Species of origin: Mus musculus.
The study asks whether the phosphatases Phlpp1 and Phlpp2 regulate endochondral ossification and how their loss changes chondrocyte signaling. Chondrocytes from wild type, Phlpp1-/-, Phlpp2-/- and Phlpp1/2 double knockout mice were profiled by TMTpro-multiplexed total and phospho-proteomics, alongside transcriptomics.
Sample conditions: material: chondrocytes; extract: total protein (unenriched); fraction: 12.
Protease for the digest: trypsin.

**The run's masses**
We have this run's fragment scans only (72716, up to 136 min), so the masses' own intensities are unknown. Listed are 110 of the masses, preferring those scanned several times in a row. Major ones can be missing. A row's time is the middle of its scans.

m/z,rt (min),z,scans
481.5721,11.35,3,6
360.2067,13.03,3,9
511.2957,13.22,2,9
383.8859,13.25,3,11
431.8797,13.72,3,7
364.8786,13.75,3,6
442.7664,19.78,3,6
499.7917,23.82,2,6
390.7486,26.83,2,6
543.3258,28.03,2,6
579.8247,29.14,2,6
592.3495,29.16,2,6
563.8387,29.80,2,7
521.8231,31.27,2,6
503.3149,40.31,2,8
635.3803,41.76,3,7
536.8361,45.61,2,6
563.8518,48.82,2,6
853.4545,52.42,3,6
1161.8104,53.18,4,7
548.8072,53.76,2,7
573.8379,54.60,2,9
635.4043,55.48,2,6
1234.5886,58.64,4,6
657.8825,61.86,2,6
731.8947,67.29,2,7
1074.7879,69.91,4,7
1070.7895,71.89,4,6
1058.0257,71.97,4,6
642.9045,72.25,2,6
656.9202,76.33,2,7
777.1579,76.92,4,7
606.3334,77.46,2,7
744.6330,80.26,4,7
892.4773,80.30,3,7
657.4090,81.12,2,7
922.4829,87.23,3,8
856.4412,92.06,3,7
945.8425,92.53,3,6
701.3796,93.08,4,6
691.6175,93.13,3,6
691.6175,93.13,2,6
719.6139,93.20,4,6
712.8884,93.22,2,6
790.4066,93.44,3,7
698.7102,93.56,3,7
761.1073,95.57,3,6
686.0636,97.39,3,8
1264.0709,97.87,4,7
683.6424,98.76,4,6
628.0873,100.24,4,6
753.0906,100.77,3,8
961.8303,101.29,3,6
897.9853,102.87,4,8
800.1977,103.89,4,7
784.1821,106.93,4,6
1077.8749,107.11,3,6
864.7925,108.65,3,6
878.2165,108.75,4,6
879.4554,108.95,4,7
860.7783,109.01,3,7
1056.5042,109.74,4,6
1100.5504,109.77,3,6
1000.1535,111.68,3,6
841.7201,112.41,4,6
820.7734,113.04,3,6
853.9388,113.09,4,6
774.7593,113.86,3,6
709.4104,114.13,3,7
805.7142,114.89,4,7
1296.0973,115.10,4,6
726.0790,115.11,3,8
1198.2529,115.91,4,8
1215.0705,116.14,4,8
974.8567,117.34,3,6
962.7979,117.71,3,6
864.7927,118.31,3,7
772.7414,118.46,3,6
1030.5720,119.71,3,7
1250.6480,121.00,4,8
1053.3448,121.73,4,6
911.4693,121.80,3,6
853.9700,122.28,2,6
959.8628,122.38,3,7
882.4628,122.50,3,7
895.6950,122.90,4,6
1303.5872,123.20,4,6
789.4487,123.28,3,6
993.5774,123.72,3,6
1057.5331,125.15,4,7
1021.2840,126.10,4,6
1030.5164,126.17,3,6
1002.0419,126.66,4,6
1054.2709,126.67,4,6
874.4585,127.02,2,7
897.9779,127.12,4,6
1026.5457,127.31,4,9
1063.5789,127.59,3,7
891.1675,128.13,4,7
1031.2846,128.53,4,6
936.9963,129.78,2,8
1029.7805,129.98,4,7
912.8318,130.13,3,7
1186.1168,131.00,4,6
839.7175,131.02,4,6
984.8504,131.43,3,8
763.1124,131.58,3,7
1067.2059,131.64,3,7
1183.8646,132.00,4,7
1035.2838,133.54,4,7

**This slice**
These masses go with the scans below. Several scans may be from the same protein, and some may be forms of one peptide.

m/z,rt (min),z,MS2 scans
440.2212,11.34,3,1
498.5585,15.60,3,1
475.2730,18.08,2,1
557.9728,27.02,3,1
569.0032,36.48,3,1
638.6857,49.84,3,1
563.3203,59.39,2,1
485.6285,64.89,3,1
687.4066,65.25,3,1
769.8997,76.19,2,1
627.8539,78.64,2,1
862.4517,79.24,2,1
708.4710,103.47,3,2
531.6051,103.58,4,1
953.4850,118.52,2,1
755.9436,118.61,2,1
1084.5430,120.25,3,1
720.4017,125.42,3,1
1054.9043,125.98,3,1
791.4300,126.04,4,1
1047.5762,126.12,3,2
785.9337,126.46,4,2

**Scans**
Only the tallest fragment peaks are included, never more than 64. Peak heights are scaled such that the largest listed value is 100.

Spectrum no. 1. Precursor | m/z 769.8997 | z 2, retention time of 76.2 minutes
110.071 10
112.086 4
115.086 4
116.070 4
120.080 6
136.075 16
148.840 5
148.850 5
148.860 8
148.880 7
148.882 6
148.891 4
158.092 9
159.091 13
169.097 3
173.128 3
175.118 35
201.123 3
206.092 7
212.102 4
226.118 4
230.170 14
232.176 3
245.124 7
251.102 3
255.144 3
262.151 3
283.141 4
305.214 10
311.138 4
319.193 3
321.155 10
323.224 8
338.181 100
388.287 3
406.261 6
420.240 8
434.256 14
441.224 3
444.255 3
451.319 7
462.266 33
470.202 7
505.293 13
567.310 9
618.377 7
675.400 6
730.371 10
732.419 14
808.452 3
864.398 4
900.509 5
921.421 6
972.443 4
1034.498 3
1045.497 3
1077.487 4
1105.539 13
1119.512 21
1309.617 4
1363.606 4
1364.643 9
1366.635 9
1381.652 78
ID: (+304.21)-EALGGPAWDYR - 0.99
Peak annotations: imm R-NH3 112.086, imm Y 136.075, y1-NH3 158.092, imm W 159.091, int PA 169.097, y1 175.118, int GGP 212.102, int GPA 226.118, int GGPA 283.141, tag ion 305.214, y2-NH3 321.155, y2 338.181, a1 406.261, b1 434.256, int PAWD 470.202, b2 505.293, b3 618.377, b4 675.400, b5 732.419, y7 864.398, b7 900.509, y8 921.421, y9 1034.498, y10 1105.539
Probably co-isolated: (+304.21)-DFYMTDSISR, 2+, precursor 769.88. Ions: y2 262.151, y4 462.266, b2 567.310, b3 730.371, y8 972.443, b6 1077.487, y9 1119.512, b9 1364.643

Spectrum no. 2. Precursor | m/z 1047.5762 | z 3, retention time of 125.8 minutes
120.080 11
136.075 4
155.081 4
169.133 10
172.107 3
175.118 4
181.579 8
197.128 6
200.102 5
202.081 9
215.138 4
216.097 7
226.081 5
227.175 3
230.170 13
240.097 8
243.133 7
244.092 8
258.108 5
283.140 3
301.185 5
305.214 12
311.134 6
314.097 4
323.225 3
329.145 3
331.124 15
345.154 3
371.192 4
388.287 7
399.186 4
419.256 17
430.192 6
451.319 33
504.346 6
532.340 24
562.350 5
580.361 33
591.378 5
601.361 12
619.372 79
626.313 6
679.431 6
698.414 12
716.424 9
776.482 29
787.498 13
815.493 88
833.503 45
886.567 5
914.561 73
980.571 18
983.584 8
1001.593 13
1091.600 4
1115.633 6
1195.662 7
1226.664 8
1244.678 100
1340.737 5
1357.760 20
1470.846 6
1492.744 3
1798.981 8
ID: (+304.21)-NLSPVVSNELLEQAFSQFGPVEK(+304.21) - 0.99
Peak annotations: imm F 120.080, int GP 155.081, int PV-CO 169.133, int QA-CO 172.107, int PV 197.128, int QA 200.102, int SN 202.081, int EL-CO 215.138, int SQ 216.097, int NE-H2O 226.081, int LL 227.175, int EQ-H2O 240.097, int EL 243.133, int NE 244.092, int EQ 258.108, tag ion 305.214, int EQA-H2O 311.134, int EQA 329.145, int SNE 331.124, int LEQ 371.192, b1 419.256, int VSNE 430.192, y1 451.319, a2 504.346, b2 532.340, y2-H2O 562.350, y2 580.361, a3 591.378, b3-H2O 601.361, b3 619.372, int PVVSNE 626.313, y3 679.431, b4-H2O 698.414, b4 716.424, y4 776.482, a5 787.498, b5 815.493, y5 833.503, a6 886.567, b6 914.561, y6 980.571, b7-H2O 983.584, b7 1001.593, y7-NH3 1091.600, b8 1115.633, y8 1195.662, b9-H2O 1226.664, b9 1244.678, b10-NH3 1340.737, b10 1357.760, b11 1470.846, b14 1798.981

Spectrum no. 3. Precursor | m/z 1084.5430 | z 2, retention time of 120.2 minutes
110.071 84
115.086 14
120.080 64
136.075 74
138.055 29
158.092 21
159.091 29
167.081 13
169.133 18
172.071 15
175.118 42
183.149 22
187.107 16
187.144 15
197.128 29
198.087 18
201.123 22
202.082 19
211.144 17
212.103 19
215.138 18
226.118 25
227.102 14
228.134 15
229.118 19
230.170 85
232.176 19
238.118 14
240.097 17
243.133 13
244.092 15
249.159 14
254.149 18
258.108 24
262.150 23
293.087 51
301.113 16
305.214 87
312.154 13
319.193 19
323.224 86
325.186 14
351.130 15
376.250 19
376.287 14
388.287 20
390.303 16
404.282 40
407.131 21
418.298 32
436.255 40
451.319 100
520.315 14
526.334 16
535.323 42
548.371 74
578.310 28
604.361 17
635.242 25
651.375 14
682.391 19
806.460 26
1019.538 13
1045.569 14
ID: none found

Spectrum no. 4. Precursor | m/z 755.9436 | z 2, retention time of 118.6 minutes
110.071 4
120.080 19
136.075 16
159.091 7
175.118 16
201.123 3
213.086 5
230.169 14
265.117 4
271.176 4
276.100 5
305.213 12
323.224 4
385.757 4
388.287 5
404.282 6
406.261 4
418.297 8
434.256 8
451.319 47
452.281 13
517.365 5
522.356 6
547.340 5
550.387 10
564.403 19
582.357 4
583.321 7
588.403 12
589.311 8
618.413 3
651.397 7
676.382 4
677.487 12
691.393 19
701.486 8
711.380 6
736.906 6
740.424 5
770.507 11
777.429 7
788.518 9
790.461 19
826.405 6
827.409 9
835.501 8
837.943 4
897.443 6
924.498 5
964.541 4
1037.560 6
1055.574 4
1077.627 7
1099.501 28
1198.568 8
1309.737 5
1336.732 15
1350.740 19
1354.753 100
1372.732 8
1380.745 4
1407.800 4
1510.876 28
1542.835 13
ID: (+304.21)-EIETFVSLLR - 0.90
Peak annotations: imm F 120.080, y1 175.118, y2-NH3 271.176, tag ion 305.213, a1 406.261, b1 434.256, b2 547.340, b3 676.382, b4 777.429, y7 835.501, b5 924.498, y8 964.541, y9 1077.627, prec 1510.876
Probably co-isolated: (+304.21)-FMQDASDVM(+15.99)QLLLK(+304.21), 3+, precursor 755.08. Ions: y1 451.319, y2 564.403, b2 583.321, y3 677.487, b3 711.380, b4 826.405, b5 897.443, b7 1099.501, b8 1198.568

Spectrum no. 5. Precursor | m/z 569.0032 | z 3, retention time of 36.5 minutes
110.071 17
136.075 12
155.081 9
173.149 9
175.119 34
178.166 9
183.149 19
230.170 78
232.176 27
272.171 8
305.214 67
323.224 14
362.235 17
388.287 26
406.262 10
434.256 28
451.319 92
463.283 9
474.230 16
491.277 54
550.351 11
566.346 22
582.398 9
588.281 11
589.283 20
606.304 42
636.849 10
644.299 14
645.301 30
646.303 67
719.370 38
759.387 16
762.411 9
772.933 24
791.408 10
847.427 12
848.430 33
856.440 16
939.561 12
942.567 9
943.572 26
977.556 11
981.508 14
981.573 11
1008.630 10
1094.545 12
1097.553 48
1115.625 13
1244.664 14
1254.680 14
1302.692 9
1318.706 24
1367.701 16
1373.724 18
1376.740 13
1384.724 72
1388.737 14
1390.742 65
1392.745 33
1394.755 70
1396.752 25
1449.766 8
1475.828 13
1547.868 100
ID: (+304.21)-EGDTK(+304.21)DK(+304.21) - 0.95
Peak annotations: tag ion 305.214, a1 406.262, b1 434.256, y1 451.319, a2 463.283, b2 491.277, y4^2 550.351, y2 566.346, b3 606.304, b6 1254.680

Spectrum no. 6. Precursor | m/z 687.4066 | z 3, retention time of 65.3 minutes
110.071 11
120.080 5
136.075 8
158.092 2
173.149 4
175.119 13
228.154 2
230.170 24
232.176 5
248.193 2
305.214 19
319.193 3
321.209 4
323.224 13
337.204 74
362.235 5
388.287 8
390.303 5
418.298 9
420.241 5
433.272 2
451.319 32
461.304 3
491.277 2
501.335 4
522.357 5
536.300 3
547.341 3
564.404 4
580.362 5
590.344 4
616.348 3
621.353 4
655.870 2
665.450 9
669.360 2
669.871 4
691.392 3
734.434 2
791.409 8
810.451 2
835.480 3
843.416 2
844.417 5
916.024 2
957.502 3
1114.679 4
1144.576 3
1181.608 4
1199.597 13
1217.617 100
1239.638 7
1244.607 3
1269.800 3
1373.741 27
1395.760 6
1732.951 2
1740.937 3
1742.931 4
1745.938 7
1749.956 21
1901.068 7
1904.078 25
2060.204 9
ID: (+304.21)-LEEDK(+304.21)GDTLK(+304.21) - 0.90
Peak annotations: tag ion 305.214, a1 390.303, b1 418.298, y1 451.319, b2 547.341, y2 564.404, y3 665.450, b4 791.409, y6 1269.800, b7 1395.760, prec 2060.204

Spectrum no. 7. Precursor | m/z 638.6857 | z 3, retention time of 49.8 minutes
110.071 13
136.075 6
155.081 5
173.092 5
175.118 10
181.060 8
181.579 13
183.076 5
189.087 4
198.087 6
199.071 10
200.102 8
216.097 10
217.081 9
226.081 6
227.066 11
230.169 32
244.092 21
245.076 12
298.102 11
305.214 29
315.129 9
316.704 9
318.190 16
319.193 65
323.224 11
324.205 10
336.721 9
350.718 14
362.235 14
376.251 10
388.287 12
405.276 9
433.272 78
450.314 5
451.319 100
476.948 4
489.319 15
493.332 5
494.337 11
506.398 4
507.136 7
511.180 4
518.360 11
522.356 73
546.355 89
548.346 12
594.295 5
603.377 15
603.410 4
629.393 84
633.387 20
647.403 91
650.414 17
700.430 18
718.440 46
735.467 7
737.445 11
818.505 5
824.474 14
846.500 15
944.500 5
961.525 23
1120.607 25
ID: (+304.21)-GALTAQDESSQAK(+304.21) - 0.99
Peak annotations: int TA-H2O 155.081, int TA 173.092, int ES-CO 189.087, int SQ-H2O 198.087, int ES-H2O 199.071, int AQ 200.102, int SQ 216.097, int ES 217.081, int DE-H2O 227.066, int QD 244.092, int DE 245.076, tag ion 305.214, int AQD 315.129, b1 362.235, a2 405.276, b2 433.272, y1 451.319, a3 518.360, y2 522.356, b3 546.355, b4-H2O 629.393, y3-NH3 633.387, b4 647.403, y3 650.414, b5-H2O 700.430, b5 718.440, y4 737.445, a6 818.505, y5 824.474, b6 846.500, b7-NH3 944.500, b7 961.525

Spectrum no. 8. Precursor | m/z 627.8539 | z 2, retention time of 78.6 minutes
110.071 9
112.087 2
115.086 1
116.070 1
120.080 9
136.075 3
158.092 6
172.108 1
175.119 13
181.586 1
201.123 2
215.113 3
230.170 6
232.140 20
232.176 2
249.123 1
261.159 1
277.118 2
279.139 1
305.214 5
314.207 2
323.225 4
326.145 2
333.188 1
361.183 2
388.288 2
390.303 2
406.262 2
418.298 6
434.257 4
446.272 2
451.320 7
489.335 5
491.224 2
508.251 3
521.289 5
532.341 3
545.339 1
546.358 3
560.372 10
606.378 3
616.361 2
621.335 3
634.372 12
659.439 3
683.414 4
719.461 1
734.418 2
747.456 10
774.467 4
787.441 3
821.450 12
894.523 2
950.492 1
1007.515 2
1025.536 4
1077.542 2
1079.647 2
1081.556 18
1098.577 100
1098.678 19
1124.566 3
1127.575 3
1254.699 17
ID: (+304.21)-ESLLFEGR - 0.99
Peak annotations: imm R-NH3 112.087, imm F 120.080, y1-NH3 158.092, y1 175.119, y2-NH3 215.113, y2 232.140, tag ion 305.214, int SLL 314.207, y3 361.183, a1 406.262, b1 434.257, y4-NH3 491.224, y4 508.251, b2 521.289, a3 606.378, b3-H2O 616.361, y5 621.335, b3 634.372, a4 719.461, y6 734.418, b4 747.456, y7 821.450, b5 894.523, prec 1254.699

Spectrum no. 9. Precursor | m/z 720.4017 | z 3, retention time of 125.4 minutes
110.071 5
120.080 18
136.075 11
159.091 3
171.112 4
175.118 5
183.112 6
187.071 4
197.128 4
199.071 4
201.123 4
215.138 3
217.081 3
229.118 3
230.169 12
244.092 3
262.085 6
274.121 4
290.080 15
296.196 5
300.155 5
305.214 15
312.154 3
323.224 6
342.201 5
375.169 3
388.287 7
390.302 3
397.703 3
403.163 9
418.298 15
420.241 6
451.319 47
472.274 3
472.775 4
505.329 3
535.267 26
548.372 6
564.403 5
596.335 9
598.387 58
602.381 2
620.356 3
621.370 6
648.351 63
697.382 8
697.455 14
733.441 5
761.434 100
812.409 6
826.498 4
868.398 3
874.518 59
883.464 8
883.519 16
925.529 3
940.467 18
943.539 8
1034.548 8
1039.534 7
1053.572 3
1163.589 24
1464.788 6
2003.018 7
ID: (+304.21)-DDIIIC(+57.02)EIGEVFK(+304.21) - 0.99
Peak annotations: imm F 120.080, int IG 171.112, int GE 187.071, int DI-CO 201.123, int DI 229.118, int C(+57.02)E-CO 262.085, int IC(+57.02) 274.121, int C(+57.02)E 290.080, int EIG 300.155, tag ion 305.214, int DII 342.201, int IC(+57.02)E 403.163, b1 420.241, y1 451.319, b2 535.267, y2 598.387, a3 620.356, b3 648.351, y3 697.455, a4 733.441, b4 761.434, y4 826.498, b5 874.518, y5 883.519, b6 1034.548, b7 1163.589

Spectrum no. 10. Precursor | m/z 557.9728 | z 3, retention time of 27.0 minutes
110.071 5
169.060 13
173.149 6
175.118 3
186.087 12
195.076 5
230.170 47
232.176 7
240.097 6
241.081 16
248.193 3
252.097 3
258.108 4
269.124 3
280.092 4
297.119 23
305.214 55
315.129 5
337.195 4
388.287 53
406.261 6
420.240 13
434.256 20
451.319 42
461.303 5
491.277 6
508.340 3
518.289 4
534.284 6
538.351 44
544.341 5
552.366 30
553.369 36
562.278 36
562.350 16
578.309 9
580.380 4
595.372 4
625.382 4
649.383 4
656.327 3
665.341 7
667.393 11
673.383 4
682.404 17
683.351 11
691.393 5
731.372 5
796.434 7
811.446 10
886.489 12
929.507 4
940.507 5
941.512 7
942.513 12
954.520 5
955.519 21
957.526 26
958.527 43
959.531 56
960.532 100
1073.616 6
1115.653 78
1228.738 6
ID: EGQEK(+304.21)EESK(+304.21) - 0.90
Peak annotations: b2-H2O 169.060, b3-H2O 297.119, tag ion 305.214, b3 315.129, y1 451.319, y2 538.351, y3-H2O 649.383, y3 667.393, y4 796.434, y5 1228.738

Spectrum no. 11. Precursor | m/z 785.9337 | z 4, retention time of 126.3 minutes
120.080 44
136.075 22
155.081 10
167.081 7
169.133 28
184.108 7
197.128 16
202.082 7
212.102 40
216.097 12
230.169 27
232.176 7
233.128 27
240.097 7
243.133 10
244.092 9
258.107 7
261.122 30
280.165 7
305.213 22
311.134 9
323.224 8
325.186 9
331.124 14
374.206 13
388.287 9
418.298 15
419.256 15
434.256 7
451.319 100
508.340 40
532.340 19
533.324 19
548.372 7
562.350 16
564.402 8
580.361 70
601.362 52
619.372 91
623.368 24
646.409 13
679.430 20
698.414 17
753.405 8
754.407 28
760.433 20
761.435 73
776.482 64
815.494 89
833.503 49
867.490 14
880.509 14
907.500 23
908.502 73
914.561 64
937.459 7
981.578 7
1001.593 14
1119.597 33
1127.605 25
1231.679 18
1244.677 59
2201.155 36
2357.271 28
The same neutral mass as scan 2, at another charge and at about the same time. Recurring here: scan 2's b6, b7, b9, y1, y2, y3, y4 and y5.
ID: (+304.21)-NLSPVVSNELLEQAFSQFGPVEK(+304.21) - 0.99
Peak annotations: imm F 120.080, int GP 155.081, int PV-CO 169.133, int PV 197.128, int SN 202.082, int SQ 216.097, int EQ-H2O 240.097, int EL 243.133, int NE 244.092, int EQ 258.107, tag ion 305.213, int SNE 331.124, b1 419.256, y1 451.319, b2 532.340, y2-H2O 562.350, y2 580.361, b3-H2O 601.362, b3 619.372, y3 679.430, b4-H2O 698.414, y4 776.482, b5 815.494, y5 833.503, b6 914.561, b7 1001.593, b9 1244.677

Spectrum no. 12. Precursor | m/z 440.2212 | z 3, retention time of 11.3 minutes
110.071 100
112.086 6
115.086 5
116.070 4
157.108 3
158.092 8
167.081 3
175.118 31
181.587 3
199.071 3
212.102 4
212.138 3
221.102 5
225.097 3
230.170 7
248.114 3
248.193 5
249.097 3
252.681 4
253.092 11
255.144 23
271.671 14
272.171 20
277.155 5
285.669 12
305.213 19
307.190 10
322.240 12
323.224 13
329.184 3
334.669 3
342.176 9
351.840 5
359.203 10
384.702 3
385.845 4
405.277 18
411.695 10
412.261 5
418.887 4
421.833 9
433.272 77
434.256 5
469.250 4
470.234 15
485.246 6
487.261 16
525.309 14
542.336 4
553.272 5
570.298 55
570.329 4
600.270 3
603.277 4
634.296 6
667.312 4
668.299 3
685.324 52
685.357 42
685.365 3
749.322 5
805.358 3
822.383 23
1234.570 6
ID: (+304.21)-QHDM(+15.99)QSPR - 0.99
Peak annotations: imm H 110.071, imm R-NH3 112.086, y1-H2O 157.108, y1-NH3 158.092, y1 175.118, y5^3 212.102, int HD-CO 225.097, int HD 253.092, y2-NH3 255.144, y2 272.171, b2-NH3^2 277.155, b2^2 285.669, tag ion 305.213, b3-NH3^2 334.669, y3-NH3 342.176, y3 359.203, a1 405.277, prec-CH4SO^3 418.887, b1 433.272, y4-H2O 469.250, y4-NH3 470.234, y4 487.261, a2 542.336, y5-CH4SO 570.298, b2 570.329, y5 634.296, y6-CH4SO 685.324, b3 685.357, y6 749.322, y7-CH4SO 822.383

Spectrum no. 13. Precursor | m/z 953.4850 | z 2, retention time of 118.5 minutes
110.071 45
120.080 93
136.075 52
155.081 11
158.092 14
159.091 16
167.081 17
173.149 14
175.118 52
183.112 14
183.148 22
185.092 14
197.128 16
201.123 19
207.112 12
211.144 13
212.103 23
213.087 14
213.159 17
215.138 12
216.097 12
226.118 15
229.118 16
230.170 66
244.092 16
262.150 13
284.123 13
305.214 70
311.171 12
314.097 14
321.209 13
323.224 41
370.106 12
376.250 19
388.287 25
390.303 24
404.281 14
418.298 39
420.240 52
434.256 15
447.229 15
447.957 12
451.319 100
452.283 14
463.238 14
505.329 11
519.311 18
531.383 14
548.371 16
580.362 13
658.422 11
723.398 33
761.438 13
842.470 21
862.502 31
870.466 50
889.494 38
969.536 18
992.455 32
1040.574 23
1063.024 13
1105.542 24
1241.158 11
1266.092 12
ID: none found

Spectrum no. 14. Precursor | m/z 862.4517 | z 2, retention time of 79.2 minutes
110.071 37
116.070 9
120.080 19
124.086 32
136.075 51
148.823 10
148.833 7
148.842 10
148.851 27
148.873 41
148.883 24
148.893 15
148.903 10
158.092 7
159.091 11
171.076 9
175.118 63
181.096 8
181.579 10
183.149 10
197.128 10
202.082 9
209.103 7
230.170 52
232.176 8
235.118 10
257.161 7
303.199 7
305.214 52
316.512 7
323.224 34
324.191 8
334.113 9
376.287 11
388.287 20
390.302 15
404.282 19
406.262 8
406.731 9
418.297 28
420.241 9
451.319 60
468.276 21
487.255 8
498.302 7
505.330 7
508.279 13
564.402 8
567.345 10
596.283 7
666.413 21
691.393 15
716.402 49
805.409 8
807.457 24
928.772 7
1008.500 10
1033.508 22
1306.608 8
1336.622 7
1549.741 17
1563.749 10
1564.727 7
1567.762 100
ID: (+304.21)-LSADMADNSNLIR - 0.90
Peak annotations: y1-NH3 158.092, y1 175.118, tag ion 305.214, a1 390.302, b1 418.297, y4-NH3 498.302, b2 505.330, b4 691.393, y6 716.402, b7 1008.500, y9 1033.508, y12 1306.608

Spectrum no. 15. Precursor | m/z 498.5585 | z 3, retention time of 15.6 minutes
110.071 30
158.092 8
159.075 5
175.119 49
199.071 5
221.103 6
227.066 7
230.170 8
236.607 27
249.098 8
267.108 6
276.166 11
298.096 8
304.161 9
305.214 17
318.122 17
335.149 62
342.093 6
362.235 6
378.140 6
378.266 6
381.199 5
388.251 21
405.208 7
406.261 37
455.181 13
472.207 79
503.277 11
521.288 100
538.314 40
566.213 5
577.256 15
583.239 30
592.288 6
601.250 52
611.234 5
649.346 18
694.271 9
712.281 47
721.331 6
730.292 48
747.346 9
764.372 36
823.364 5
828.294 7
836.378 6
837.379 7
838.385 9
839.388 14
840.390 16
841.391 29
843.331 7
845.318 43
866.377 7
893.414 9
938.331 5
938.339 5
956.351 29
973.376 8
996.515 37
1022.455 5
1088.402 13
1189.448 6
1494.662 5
ID: (+304.21)-TDQDEEHC(+57.02)R - 0.99
Peak annotations: imm H 110.071, y1-NH3 158.092, y1 175.119, y3^2 236.607, int EH-H2O 249.098, int EH 267.108, int HC(+57.02) 298.096, tag ion 305.214, y2-NH3 318.122, y2 335.149, a1 378.266, b1 406.261, y3-NH3 455.181, y3 472.207, b2-H2O 503.277, b2 521.288, y4-H2O 583.239, y4 601.250, b3 649.346, y5-H2O 712.281, y5 730.292, b4-NH3 747.346, b4 764.372, y6-NH3 828.294, y6 845.318, b5 893.414, y7-NH3 956.351, y7 973.376, b6 1022.455, y8 1088.402

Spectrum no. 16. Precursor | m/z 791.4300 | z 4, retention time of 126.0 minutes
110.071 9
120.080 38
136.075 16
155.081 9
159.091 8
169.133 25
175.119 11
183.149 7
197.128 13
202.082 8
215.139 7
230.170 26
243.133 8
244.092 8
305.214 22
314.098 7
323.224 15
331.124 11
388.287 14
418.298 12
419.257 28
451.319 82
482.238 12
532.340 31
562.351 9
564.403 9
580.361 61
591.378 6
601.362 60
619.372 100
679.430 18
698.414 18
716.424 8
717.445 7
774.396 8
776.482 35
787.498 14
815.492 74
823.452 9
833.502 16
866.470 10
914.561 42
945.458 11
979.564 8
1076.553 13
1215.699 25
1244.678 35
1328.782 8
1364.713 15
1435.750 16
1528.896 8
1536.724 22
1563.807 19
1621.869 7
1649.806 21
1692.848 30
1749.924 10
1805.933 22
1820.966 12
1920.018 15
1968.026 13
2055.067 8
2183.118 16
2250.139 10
Against scan 2, the neutral mass is about 21.98 Da heavier. The peaks in common include scan 2's b5, b6, b9, y1, y2, y3, y4 and y5. Moved by the same mass: scan 2's b14 to 1820.966.
ID: (+304.21)-NLSPVVSNELLEQAFSQFGPVEK(+304.21) with a sodium ion in place of a proton (+21.982 Da); the site is not settled - 0.90
Peak annotations: imm F 120.080, int GP 155.081, int PV-CO 169.133, int PV 197.128, int SN 202.082, int EL-CO 215.139, int EL 243.133, int NE 244.092, tag ion 305.214, int SNE 331.124, b1 419.257, y1 451.319, b2 532.340, y2-H2O 562.351, y2 580.361, a3 591.378, b3-H2O 601.362, b3 619.372, y3 679.430, b4-H2O 698.414, b4 716.424, y4 776.482, a5 787.498, b5 815.492, y5 833.502, b6 914.561, b9 1244.678, b12 1621.869, y12 1692.848, b13 1749.924, y13 1805.933, b14 1820.966, b15 1968.026, b16 2055.067, b17 2183.118

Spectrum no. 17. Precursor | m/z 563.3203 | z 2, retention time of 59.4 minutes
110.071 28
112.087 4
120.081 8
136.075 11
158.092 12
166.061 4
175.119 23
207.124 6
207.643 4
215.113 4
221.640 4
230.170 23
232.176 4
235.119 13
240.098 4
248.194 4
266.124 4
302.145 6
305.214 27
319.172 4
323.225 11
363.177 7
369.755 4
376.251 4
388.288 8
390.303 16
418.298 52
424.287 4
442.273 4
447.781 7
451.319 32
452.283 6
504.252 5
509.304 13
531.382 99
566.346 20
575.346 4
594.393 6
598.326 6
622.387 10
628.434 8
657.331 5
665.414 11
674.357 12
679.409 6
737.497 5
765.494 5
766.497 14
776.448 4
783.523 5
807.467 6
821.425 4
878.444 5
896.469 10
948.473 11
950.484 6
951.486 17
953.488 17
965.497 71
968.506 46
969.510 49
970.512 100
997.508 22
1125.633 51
ID: (+304.21)-FGLGQSGR - 0.90
Peak annotations: imm R-NH3 112.087, imm F 120.081, y1-NH3 158.092, y1 175.119, y2-NH3 215.113, y3-NH3 302.145, tag ion 305.214, y3 319.172, a1 424.287, b1 452.283, y5 504.252, b2 509.304, a3 594.393, b3 622.387, y7-NH3 657.331, y7 674.357, b4 679.409, b5 807.467, prec 1125.633

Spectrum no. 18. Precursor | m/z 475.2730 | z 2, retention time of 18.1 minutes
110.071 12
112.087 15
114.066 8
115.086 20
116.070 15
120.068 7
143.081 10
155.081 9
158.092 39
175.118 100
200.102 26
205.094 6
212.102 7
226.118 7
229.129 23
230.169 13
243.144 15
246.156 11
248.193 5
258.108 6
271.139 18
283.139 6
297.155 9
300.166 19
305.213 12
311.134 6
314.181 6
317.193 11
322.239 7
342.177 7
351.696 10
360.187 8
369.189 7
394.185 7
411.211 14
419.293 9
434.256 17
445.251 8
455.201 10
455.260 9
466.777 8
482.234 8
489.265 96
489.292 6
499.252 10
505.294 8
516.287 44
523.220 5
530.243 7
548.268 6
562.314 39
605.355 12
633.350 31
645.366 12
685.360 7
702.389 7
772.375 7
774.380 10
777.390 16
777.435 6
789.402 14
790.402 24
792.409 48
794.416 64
ID: (+304.21)-EAGAAAR - 0.99
Peak annotations: imm R-NH3 112.087, y1-NH3 158.092, y1 175.118, int AGA 200.102, y2-NH3 229.129, y2 246.156, int AGAA 271.139, y3-NH3 300.166, tag ion 305.213, y3 317.193, b1 434.256, y5 445.251, b2 505.294, y6 516.287, b3 562.314, a4 605.355, b4 633.350

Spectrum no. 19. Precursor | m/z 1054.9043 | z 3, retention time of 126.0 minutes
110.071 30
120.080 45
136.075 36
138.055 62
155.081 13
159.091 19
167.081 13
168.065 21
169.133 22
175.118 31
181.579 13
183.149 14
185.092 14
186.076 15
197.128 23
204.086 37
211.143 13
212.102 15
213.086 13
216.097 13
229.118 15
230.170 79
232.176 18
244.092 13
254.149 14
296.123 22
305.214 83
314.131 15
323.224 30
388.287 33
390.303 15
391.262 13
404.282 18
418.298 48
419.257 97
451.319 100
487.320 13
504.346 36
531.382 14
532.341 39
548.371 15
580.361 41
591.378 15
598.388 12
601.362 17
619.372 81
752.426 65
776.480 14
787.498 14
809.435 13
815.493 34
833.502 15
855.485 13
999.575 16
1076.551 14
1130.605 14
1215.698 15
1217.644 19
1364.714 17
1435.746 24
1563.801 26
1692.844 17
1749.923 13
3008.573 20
ID: none found

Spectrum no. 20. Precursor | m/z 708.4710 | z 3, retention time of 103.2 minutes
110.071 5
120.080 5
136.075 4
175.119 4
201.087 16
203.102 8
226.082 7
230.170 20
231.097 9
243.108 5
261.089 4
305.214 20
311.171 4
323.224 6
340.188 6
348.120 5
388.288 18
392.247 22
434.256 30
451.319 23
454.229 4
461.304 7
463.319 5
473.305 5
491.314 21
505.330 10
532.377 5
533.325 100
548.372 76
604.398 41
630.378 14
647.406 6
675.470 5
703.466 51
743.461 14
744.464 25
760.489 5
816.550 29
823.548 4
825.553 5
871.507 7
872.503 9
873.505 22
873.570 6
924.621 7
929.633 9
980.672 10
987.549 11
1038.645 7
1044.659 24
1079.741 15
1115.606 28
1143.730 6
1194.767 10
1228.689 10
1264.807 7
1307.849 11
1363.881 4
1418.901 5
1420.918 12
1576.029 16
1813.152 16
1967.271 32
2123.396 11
ID: (+304.21)-SVLVIIDVK(+304.21)PK(+304.21) - 0.99
Peak annotations: tag ion 305.214, b1 392.247, y1 451.319, a2 463.319, b2-H2O 473.305, b2 491.314, int VK(+304.21) 532.377, y2 548.372, b3 604.398, int DVK(+304.21) 647.406, a4 675.470, b4 703.466, int IDVK(+304.21) 760.489, b5 816.550, b6 929.633, y3 980.672, b7 1044.659, y4 1079.741, b8 1143.730, y5 1194.767, y6 1307.849, b9 1576.029, prec 2123.396

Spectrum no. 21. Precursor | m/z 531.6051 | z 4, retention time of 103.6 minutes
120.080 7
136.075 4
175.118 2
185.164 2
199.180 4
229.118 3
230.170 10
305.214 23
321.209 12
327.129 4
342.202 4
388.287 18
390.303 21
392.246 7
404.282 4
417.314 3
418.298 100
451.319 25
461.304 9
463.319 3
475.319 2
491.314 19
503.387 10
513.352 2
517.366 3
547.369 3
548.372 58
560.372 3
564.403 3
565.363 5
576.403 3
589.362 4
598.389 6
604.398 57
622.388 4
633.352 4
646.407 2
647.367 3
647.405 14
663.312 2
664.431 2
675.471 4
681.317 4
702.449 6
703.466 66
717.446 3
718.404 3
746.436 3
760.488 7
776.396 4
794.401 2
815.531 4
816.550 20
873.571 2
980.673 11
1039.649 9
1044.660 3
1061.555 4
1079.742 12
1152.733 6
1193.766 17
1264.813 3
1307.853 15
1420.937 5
Same neutral mass as scan 20, at another charge and at about the same time. Recurring here: that scan's b4, b5, b7, y1, y2, y3, y4 and y6.
ID: (+304.21)-SVLVIIDVK(+304.21)PK(+304.21) - 0.99
Peak annotations: int ID 229.118, tag ion 305.214, int IID 342.202, b1 392.246, y1 451.319, a2 463.319, b2 491.314, y2 548.372, a3 576.403, b3 604.398, int DVK(+304.21) 647.405, a4 675.471, b4 703.466, int IDVK(+304.21) 760.488, b5 816.550, y3 980.673, b7 1044.660, y4 1079.742, y6 1307.853, y7 1420.937

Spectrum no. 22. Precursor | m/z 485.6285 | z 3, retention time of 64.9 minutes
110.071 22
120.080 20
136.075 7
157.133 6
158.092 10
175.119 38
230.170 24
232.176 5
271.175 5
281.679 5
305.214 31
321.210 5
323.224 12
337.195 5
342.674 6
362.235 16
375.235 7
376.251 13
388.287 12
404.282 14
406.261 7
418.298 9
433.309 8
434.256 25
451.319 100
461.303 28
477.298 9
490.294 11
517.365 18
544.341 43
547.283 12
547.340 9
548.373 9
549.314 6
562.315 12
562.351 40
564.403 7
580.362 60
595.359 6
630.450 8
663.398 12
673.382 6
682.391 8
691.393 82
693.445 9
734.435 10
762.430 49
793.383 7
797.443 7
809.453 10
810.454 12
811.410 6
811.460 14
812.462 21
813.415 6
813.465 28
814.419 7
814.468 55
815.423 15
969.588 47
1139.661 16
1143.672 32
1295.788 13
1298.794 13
ID: (+304.21)-GVTEAIEK(+304.21) - 0.99
Peak annotations: y2-H2O^2 281.679, tag ion 305.214, b1 362.235, a2 433.309, y1 451.319, b2 461.303, b3-H2O 544.341, b3 562.351, y2 580.362, a4 663.398, b4-H2O 673.382, b4 691.393, y3 693.445, a5 734.435, b5 762.430

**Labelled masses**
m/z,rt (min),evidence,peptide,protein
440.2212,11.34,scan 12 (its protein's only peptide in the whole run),(+304.21)-QHDM(+15.99)QSPR,Klhl26 (rests on one peptide)
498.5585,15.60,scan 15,(+304.21)-TDQDEEHC(+57.02)R,Adrm1
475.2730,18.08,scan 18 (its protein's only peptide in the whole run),(+304.21)-EAGAAAR,Otulin (rests on one peptide)
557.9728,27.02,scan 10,EGQEK(+304.21)EESK(+304.21),Psmd7
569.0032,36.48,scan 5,(+304.21)-EGDTK(+304.21)DK(+304.21),Adrm1
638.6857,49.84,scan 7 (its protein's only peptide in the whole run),(+304.21)-GALTAQDESSQAK(+304.21),Akap8l (rests on one peptide)
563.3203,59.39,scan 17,(+304.21)-FGLGQSGR,Clasp1
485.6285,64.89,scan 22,(+304.21)-GVTEAIEK(+304.21),Clasp1
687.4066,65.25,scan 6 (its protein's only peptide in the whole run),(+304.21)-LEEDK(+304.21)GDTLK(+304.21),Galnt18 (rests on one peptide)
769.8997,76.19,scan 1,(+304.21)-EALGGPAWDYR,Itpr2
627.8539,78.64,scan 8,(+304.21)-ESLLFEGR,Hk1
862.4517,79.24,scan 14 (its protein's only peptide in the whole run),(+304.21)-LSADMADNSNLIR,Bbs2 (rests on one peptide)
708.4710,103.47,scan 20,(+304.21)-SVLVIIDVK(+304.21)PK(+304.21),Psmd7
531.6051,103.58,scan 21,(+304.21)-SVLVIIDVK(+304.21)PK(+304.21),Psmd7
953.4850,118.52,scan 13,unknown,-
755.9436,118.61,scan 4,(+304.21)-EIETFVSLLR,Itpr2
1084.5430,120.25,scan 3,unknown,-
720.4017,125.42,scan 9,(+304.21)-DDIIIC(+57.02)EIGEVFK(+304.21),Samm50
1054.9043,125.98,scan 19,unknown,-
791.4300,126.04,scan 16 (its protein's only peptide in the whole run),(+304.21)-NLSPVVSNELLEQAFSQFGPVEK(+304.21) + a sodium ion in place of a proton (+21.982 Da) (site open),Pspc1 (rests on one peptide)
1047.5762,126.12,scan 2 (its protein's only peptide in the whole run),(+304.21)-NLSPVVSNELLEQAFSQFGPVEK(+304.21),Pspc1 (rests on one peptide)
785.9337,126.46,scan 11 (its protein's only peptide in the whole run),(+304.21)-NLSPVVSNELLEQAFSQFGPVEK(+304.21),Pspc1 (rests on one peptide)

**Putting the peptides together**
- Scans 1 and 4: 2 peptides of Inositol 1,4,5-trisphosphate-gated calcium channel ITPR2 (Itpr2, Q9Z329). These scans cover residues 614-623 and 1590-1600 of its 2701 residues.
- Scans 5 and 15: 2 peptides of Proteasomal ubiquitin receptor ADRM1 (Adrm1, Q9JKV1). These scans cover residues 114-122 and 391-397 of its 407 residues.
- Scans 10, 20 and 21: 2 peptides of 26S proteasome non-ATPase regulatory subunit 7 (Psmd7, P26516). These scans cover residues 119-129 and 289-297 of its 321 residues.
- Scans 17 and 22: 2 peptides of CLIP-associating protein 1 (Clasp1, Q80TV8). These scans cover residues 773-780 and 1181-1188 of its 1535 residues.